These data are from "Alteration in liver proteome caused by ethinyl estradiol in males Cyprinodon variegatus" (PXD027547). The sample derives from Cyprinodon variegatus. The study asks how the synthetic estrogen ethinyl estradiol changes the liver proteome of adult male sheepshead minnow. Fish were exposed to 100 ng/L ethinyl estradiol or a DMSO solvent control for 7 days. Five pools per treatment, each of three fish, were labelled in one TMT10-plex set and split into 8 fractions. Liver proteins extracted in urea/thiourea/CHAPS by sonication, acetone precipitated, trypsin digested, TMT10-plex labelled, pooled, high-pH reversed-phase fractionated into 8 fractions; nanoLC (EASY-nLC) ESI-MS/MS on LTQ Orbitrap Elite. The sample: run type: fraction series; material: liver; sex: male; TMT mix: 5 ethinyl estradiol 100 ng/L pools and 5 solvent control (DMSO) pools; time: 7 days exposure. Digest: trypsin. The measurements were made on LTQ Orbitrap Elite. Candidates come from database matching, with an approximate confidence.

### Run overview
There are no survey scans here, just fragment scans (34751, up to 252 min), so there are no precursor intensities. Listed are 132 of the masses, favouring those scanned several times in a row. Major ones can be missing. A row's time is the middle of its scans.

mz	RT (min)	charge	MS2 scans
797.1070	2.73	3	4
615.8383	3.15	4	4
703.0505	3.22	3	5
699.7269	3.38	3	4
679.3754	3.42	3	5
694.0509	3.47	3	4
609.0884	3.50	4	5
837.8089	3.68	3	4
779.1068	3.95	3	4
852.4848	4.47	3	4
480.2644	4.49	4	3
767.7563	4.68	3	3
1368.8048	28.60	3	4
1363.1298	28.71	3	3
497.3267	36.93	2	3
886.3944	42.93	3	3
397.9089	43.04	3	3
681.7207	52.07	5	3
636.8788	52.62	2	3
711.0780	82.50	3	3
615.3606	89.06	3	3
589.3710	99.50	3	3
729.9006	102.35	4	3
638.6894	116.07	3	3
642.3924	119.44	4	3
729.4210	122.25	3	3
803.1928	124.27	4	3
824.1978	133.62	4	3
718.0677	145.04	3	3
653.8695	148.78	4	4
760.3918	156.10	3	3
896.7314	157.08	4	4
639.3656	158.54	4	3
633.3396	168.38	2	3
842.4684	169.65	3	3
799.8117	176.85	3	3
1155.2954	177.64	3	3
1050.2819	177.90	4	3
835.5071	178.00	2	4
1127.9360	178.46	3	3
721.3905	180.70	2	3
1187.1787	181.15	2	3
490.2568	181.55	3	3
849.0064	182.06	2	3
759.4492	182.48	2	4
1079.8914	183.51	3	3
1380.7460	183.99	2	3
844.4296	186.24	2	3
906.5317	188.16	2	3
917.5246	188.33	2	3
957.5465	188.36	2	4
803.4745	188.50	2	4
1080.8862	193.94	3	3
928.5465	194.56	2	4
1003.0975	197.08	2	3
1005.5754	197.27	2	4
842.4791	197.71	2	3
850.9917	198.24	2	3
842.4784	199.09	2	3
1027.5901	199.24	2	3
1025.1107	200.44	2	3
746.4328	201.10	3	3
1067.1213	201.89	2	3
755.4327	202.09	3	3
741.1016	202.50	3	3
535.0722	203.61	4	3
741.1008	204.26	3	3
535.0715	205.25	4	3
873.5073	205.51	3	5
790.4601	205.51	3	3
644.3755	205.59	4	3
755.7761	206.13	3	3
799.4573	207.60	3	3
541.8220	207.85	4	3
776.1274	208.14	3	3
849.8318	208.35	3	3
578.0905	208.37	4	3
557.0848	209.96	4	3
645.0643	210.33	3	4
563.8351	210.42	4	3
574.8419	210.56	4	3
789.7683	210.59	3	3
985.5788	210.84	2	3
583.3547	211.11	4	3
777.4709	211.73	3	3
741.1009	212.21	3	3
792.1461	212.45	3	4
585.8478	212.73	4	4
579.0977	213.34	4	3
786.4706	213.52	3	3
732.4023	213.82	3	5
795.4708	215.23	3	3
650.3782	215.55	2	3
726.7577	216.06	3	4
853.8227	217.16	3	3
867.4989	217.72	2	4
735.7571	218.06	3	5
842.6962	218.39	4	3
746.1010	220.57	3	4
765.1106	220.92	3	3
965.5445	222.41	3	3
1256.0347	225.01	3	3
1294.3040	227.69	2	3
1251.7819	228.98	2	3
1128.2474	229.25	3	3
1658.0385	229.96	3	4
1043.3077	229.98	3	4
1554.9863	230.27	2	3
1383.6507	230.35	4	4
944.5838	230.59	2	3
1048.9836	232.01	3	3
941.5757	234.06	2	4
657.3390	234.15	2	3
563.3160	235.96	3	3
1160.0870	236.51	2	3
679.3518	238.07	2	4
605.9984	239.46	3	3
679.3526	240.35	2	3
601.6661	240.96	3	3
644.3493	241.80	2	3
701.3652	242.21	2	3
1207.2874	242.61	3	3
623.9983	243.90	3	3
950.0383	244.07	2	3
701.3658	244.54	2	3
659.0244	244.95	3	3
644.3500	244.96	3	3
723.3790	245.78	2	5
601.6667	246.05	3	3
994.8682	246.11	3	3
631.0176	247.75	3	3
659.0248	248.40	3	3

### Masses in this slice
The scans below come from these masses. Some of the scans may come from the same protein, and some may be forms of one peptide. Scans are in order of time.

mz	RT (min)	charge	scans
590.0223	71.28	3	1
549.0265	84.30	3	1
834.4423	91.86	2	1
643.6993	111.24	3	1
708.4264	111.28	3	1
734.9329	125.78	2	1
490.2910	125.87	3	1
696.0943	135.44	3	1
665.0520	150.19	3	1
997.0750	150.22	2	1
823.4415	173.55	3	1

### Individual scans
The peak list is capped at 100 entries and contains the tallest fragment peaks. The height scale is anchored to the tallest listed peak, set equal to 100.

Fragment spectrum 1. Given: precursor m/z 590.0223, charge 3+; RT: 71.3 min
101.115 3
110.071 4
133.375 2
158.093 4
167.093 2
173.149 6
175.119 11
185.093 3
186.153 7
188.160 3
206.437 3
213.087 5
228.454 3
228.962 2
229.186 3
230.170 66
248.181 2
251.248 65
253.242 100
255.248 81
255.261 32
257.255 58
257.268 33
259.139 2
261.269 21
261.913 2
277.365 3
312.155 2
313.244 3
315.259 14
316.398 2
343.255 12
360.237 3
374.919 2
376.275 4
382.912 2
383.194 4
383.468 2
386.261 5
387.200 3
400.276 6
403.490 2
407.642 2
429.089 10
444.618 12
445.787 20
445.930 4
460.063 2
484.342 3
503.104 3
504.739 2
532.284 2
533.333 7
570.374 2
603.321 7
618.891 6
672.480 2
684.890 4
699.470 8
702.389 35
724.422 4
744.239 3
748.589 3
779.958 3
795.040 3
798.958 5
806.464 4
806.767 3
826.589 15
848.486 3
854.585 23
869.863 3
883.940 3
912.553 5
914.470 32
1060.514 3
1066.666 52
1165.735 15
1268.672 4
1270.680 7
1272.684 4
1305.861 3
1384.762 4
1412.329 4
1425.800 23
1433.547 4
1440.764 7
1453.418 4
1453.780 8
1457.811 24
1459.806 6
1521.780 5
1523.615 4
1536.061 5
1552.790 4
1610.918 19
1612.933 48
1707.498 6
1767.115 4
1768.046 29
What it could be:
1. (+229.16)-LGPK(+229.16)PDVAQQTR | very strong, 99%
Assigned peaks:
175.119,y1
532.284,y4
603.321,y5
702.389,y6
914.470,y8
684.890,y10++
1425.800,y11
343.255,b1
400.276,b2
854.585,b4
1066.666,b6
1165.735,b7
618.891,b8++
158.093,y1-NH3
259.139,y2-NH3
387.200,y3-NH3
315.259,a1
826.589,a4
1768.046,prec
312.155,int. PDV
383.194,int. PDVA
230.170,cleaved tag

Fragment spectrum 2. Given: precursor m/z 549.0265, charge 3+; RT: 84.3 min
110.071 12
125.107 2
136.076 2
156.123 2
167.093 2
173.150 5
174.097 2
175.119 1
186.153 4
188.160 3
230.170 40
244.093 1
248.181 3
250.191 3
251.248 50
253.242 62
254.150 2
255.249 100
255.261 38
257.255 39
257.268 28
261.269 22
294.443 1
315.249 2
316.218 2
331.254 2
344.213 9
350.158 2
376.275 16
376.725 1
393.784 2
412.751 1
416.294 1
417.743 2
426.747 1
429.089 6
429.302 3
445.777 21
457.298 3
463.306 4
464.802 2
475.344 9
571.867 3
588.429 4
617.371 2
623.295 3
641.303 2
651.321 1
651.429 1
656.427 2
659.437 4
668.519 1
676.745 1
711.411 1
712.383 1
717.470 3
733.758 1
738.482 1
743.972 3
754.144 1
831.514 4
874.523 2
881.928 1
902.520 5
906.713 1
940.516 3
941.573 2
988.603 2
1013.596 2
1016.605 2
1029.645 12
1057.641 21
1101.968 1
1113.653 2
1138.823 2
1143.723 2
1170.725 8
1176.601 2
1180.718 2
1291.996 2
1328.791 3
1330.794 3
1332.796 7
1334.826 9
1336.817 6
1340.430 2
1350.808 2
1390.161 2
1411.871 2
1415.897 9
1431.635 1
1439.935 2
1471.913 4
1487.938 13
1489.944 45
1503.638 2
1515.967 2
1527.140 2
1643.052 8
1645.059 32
What it could be:
1. (+229.16)-NLK(+229.16)NEIVK(+229.16) | strong, 90%
Assigned peaks:
376.275,y1
475.344,y2
588.429,y3
717.470,y4
831.514,y5
651.429,y7++
344.213,b1
457.298,b2
464.802,b4++
1057.641,b5
1170.725,b6
316.218,a1
429.302,a2
1029.645,a5
1645.059,prec
230.170,cleaved tag

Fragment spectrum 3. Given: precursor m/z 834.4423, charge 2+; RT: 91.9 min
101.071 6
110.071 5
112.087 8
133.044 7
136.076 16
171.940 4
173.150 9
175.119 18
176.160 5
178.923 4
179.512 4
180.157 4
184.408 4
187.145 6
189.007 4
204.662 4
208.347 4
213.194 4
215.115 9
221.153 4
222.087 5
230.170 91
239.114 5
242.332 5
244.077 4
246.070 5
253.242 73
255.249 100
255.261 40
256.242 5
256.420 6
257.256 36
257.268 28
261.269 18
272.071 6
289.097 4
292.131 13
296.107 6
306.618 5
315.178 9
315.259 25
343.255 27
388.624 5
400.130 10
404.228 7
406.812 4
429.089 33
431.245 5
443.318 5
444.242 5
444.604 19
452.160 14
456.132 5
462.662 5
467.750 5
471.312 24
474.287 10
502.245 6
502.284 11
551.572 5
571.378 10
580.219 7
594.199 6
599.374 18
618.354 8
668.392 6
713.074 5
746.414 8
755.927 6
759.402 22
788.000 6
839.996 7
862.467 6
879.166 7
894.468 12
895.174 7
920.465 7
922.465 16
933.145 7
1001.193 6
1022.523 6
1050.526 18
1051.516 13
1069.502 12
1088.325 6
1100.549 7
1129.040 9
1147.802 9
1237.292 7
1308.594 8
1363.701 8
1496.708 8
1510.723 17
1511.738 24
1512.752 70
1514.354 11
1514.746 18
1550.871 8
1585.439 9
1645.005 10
What it could be:
1. (+229.16)-LQQC(+57.02)YQLTTAGR | very strong, 99%
Assigned peaks:
175.119,y1
404.228,y4
618.354,y6
746.414,y7
1069.502,y9
343.255,b1
471.312,b2
599.374,b3
759.402,b4
922.465,b5
1050.526,b6
215.115,y2-NH3
1308.594,y11-NH3
315.259,a1
443.318,a2
571.378,a3
894.468,a5
1022.523,a6
444.242,int. QLTT
452.160,int. QC(+57.02)Y
580.219,int. QQC(+57.02)Y
101.071,immonium Q
112.087,immonium R-NH3
133.044,immonium C(cam)
136.076,immonium Y
230.170,cleaved tag

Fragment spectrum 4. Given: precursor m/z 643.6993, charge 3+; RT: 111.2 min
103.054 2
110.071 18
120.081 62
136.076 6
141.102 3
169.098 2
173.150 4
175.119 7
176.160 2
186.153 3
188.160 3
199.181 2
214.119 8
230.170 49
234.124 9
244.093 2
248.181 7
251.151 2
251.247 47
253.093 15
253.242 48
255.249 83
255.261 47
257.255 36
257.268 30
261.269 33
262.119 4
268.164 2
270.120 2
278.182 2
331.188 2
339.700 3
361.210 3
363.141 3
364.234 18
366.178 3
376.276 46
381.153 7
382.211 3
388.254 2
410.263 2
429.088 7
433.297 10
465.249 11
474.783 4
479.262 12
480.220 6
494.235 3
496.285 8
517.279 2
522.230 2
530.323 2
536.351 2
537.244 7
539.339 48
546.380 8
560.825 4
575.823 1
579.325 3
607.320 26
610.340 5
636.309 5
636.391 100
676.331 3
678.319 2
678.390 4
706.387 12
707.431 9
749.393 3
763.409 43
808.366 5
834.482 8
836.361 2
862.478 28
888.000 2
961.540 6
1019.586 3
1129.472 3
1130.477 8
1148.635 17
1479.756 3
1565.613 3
What it could be:
1. LLHDQVGVVNFAPYK(+229.16) | very strong, 99%
Assigned peaks:
376.276,y1
539.339,y2
636.391,y3
707.431,y4
364.234,b3
479.262,b4
607.320,b5
706.387,b6
763.409,b7
382.211,b7++
862.478,b8
961.540,b9
199.181,a2
579.325,a5
678.390,a6
834.482,a8
141.102,int. AP-CO
169.098,int. AP
214.119,int. VN
234.124,int. NF-CO
244.093,int. DQ
251.151,int. LH
253.093,int. HD
262.119,int. NF
366.178,int. LHD
381.153,int. HDQ
480.220,int. HDQV
494.235,int. LHDQ
110.071,immonium H
120.081,immonium F
136.076,immonium Y
230.170,cleaved tag

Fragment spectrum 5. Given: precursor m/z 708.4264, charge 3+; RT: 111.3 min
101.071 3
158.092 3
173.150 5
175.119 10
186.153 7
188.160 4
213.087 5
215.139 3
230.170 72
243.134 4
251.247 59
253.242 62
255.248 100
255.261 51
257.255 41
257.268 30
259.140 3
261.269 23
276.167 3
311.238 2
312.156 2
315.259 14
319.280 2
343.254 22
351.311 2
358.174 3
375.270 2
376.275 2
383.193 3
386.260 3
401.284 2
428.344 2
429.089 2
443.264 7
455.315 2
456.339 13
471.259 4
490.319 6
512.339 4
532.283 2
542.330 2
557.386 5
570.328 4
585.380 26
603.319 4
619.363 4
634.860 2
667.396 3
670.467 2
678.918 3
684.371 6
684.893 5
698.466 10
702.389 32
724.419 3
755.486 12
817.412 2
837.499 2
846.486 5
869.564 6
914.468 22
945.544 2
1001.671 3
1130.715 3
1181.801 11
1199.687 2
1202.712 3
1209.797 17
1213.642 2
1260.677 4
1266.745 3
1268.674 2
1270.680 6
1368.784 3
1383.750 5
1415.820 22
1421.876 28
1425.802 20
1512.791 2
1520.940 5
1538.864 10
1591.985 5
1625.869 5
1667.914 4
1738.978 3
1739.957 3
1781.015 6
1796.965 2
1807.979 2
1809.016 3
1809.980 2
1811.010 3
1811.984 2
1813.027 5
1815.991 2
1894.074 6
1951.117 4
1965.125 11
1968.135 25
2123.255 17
Against scan 1, the neutral mass is about 355.21 Da heavier. The peaks in common include that scan's b1, y1, y4, y5, y6, y8, y10++ and y11. Moved by the same mass: that scan's b2 to 755.486 (b5 here), b4 to 1209.797 (b7 here), b6 to 1421.876 (b9 here), b7 to 1520.940 (b10 here).
What it could be:
1. (+229.16)-LLELGPK(+229.16)PDVAQQTR | very strong, 99%
Assigned peaks:
175.119,y1
276.167,y2
532.283,y4
603.319,y5
702.389,y6
817.412,y7
914.468,y8
1368.784,y10
684.893,y10++
1425.802,y11
1667.914,y13
1781.015,y14
343.254,b1
456.339,b2
585.380,b3
698.466,b4
755.486,b5
1209.797,b7
1421.876,b9
1520.940,b10
1591.985,b11
158.092,y1-NH3
259.140,y2-NH3
315.259,a1
428.344,a2
557.386,a3
670.467,a4
1181.801,a7
2123.255,prec
312.156,int. PDV
358.174,int. QQT
383.193,int. PDVA
512.339,int. GPK(+229.16)
667.396,int. PK(+229.16)PD
837.499,int. PK(+229.16)PDVA
101.071,immonium Q
230.170,cleaved tag

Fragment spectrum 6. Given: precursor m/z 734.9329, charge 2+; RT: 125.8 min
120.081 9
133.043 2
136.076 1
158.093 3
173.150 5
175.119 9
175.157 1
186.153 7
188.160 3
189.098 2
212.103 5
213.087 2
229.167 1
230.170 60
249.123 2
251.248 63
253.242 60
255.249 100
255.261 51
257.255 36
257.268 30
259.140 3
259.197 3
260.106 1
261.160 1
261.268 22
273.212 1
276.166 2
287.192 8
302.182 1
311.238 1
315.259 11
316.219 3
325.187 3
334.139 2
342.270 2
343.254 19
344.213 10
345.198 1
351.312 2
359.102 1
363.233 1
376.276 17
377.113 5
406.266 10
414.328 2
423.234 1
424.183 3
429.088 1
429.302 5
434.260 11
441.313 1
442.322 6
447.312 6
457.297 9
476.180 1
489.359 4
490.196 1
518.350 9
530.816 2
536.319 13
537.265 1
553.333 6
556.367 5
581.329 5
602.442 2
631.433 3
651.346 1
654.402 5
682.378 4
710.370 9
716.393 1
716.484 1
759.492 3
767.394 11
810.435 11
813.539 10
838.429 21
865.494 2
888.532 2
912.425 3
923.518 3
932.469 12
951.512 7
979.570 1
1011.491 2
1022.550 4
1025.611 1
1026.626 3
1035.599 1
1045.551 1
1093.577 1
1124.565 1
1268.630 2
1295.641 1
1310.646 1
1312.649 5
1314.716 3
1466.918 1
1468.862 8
What it could be:
1. (+229.16)-GFFEGAIAAK(+229.16) | very strong, 99%
Assigned peaks:
376.276,y1
447.312,y2
518.350,y3
631.433,y4
759.492,y6
888.532,y7
1035.599,y8
287.192,b1
434.260,b2
581.329,b3
710.370,b4
767.394,b5
838.429,b6
951.512,b7
1022.550,b8
429.302,y2-H2O
259.197,a1
406.266,a2
553.333,a3
682.378,a4
810.435,a6
923.518,a7
1468.862,prec
120.081,immonium F
230.170,cleaved tag
Looks chimeric with: (+229.16)-IVPDPNIIK(+229.16), 2+, precursor 733.97. Ions: b2 442.322, y2 489.359, y3 602.442, b4 654.402, y4 716.484, y5 813.539, b6 865.494

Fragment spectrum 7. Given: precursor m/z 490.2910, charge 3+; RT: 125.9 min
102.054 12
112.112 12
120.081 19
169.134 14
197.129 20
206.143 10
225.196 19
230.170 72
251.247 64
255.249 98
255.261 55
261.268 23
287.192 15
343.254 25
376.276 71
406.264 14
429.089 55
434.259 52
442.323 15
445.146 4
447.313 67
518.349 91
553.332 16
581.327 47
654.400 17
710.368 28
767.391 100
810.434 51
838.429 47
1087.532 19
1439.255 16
Same neutral mass as scan 6, at another charge and at about the same time. The peaks in common include that scan's b2, b3, b4, b5, b6, y1, y2 and y3.
What it could be:
1. (+229.16)-GFFEGAIAAK(+229.16) | very strong, 99%
Assigned peaks:
376.276,y1
447.313,y2
518.349,y3
287.192,b1
434.259,b2
581.327,b3
710.368,b4
767.391,b5
838.429,b6
406.264,a2
553.332,a3
810.434,a6
102.054,immonium E
120.081,immonium F
230.170,cleaved tag

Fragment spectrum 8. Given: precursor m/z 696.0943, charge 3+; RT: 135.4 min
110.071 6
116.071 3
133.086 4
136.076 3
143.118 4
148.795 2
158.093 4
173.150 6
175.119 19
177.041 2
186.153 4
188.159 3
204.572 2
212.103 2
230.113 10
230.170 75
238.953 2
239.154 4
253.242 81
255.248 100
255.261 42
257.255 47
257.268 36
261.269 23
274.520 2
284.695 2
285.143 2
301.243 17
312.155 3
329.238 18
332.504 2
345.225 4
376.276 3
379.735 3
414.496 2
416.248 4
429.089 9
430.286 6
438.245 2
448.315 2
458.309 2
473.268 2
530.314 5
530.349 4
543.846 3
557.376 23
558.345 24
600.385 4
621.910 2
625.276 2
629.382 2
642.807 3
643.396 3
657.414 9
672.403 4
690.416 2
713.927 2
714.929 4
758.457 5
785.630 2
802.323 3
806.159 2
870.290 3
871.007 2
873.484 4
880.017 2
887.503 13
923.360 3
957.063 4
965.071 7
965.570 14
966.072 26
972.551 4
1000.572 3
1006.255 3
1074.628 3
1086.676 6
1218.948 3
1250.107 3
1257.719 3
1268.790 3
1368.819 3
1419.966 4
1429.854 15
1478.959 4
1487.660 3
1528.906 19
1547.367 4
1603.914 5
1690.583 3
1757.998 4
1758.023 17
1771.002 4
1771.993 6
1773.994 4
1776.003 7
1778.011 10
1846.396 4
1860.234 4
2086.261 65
What it could be:
1. (+229.16)-VTQVTEIGK(+229.16)DVIGLR | very strong, 99%
Assigned peaks:
175.119,y1
345.225,y3
458.309,y4
557.376,y5
672.403,y6
1086.676,y8
543.846,y8++
600.385,y9++
1429.854,y11
1528.906,y12
1758.023,y14
329.238,b1
430.286,b2
558.345,b3
657.414,b4
758.457,b5
887.503,b6
1000.572,b7
158.093,y1-NH3
871.007,y14-NH3++
301.243,a1
530.349,a3
690.416,prec-NH3+++
2086.261,prec
530.314,int. GK(+229.16)D
629.382,int. GK(+229.16)DV
643.396,int. IGK(+229.16)D
230.170,cleaved tag

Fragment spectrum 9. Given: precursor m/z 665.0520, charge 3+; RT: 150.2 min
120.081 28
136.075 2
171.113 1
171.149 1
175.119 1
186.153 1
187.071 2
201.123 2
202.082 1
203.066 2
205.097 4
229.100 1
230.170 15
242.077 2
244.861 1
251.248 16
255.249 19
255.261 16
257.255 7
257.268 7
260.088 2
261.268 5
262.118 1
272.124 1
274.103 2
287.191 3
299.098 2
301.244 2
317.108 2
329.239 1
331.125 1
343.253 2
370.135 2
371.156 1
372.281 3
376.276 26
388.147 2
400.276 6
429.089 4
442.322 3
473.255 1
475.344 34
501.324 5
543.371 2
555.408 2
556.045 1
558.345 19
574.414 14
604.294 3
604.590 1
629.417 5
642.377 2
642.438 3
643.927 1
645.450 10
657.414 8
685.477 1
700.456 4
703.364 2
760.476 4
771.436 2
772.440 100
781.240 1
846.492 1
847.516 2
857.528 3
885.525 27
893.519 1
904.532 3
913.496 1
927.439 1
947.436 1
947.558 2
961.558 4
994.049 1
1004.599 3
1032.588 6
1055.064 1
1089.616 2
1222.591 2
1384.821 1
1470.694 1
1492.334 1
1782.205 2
What it could be:
1. (+229.16)-GITGVDLFGGSDAVVK(+229.16) | very strong, 99%
Assigned peaks:
376.276,y1
475.344,y2
574.414,y3
645.450,y4
760.476,y5
847.516,y6
904.532,y7
961.558,y8
287.191,b1
400.276,b2
501.324,b3
558.345,b4
657.414,b5
772.440,b6
885.525,b7
1032.588,b8
1089.616,b9
372.281,a2
629.417,a5
857.528,a7
1004.599,a8
171.113,int. AV
187.071,int. DA
202.082,int. GGS
203.066,int. SD
205.097,int. FG
242.077,int. GSD-H2O
260.088,int. GSD
262.118,int. FGG
272.124,int. GVD
274.103,int. SDA
317.108,int. GGSD
331.125,int. GSDA
120.081,immonium F
230.170,cleaved tag

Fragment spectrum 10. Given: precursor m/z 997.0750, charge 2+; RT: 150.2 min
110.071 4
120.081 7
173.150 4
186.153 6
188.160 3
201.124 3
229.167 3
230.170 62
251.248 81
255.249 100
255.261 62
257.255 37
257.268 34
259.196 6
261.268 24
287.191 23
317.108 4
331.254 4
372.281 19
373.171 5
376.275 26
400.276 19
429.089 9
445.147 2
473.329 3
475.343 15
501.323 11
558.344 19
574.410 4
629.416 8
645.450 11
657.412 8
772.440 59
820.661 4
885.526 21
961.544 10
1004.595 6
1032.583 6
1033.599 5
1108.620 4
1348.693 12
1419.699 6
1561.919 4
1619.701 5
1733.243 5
Same neutral mass as scan 9, at another charge and at about the same time. Recurring here: scan 9's b6, b7, b8, y1, y2, y3, y4 and y8.
What it could be:
1. (+229.16)-GITGVDLFGGSDAVVK(+229.16) | very strong, 99%
Assigned peaks:
376.275,y1
475.343,y2
574.410,y3
645.450,y4
961.544,y8
1108.620,y9
287.191,b1
400.276,b2
501.323,b3
558.344,b4
657.412,b5
772.440,b6
885.526,b7
1032.583,b8
1348.693,b12
259.196,a1
372.281,a2
473.329,a3
629.416,a5
1004.595,a8
317.108,int. GGSD
373.171,int. TGVD
120.081,immonium F
230.170,cleaved tag

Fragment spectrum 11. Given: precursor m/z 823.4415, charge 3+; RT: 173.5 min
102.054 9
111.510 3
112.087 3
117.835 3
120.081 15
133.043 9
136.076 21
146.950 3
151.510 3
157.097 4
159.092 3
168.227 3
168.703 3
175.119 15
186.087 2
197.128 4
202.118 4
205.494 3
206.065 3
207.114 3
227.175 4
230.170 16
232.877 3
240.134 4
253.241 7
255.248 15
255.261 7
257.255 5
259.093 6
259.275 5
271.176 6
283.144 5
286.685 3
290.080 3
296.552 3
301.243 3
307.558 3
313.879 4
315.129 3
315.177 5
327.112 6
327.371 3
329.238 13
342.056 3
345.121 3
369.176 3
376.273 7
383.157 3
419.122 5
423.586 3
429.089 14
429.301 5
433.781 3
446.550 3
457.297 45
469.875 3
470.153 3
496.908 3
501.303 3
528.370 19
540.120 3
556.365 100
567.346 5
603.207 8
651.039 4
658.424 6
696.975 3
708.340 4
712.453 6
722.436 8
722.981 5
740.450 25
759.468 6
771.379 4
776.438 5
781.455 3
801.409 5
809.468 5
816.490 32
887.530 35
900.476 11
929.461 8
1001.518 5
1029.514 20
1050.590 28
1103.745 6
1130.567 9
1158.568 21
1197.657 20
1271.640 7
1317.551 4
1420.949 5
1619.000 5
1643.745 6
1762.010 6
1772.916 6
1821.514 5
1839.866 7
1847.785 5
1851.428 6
What it could be:
1. (+229.16)-VQVPSC(+57.02)EEIFYAGTGSLLLR | very strong, 99%
Assigned peaks:
175.119,y1
658.424,y6
759.468,y7
816.490,y8
887.530,y9
1050.590,y10
1197.657,y11
329.238,b1
457.297,b2
556.365,b3
740.450,b5
900.476,b6
1029.514,b7
1158.568,b8
1271.640,b9
271.176,y2-NH3
722.436,b5-H2O
301.243,a1
429.301,a2
528.370,a3
712.453,a5
1130.567,a8
197.128,int. VP
227.175,int. LL
259.093,int. EE
290.080,int. C(+57.02)E
327.112,int. PSC(+57.02)-H2O
345.121,int. PSC(+57.02)
419.122,int. C(+57.02)EE
603.207,int. PSC(+57.02)EE
102.054,immonium E
112.087,immonium R-NH3
120.081,immonium F
133.043,immonium C(cam)
136.076,immonium Y
230.170,cleaved tag

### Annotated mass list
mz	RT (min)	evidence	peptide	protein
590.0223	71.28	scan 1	(+229.16)-LGPK(+229.16)PDVAQQTR	Coatomer subunit alpha (A0A3Q2DRP1)
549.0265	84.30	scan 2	(+229.16)-NLK(+229.16)NEIVK(+229.16)	Coatomer subunit alpha (A0A3Q2DRP1)
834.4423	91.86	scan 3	(+229.16)-LQQC(+57.02)YQLTTAGR	Coatomer subunit alpha (A0A3Q2DRP1)
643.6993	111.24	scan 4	LLHDQVGVVNFAPYK(+229.16)	Coatomer subunit alpha (A0A3Q2DRP1)
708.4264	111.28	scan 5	(+229.16)-LLELGPK(+229.16)PDVAQQTR	Coatomer subunit alpha (A0A3Q2DRP1)
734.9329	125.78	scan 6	(+229.16)-GFFEGAIAAK(+229.16)	Coatomer subunit alpha (A0A3Q2DRP1)
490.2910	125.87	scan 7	(+229.16)-GFFEGAIAAK(+229.16)	Coatomer subunit alpha (A0A3Q2DRP1)
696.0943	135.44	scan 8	(+229.16)-VTQVTEIGK(+229.16)DVIGLR	Coatomer subunit alpha (A0A3Q2DRP1)
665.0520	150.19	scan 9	(+229.16)-GITGVDLFGGSDAVVK(+229.16)	Coatomer subunit alpha (A0A3Q2DRP1)
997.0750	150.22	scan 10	(+229.16)-GITGVDLFGGSDAVVK(+229.16)	Coatomer subunit alpha (A0A3Q2DRP1)
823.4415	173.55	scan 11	(+229.16)-VQVPSC(+57.02)EEIFYAGTGSLLLR	Coatomer subunit alpha (A0A3Q2DRP1)

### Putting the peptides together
- Scans 1, 2, 3, 4, 5, 6, 7, 8, 9, 10 and 11: 9 peptides of Coatomer subunit alpha (A0A3Q2DRP1). These scans cover residues 183-198, 439-446, 448-467, 816-825, 940-954, 1008-1019, 1126-1140 and 1201-1215 of its 1222 residues.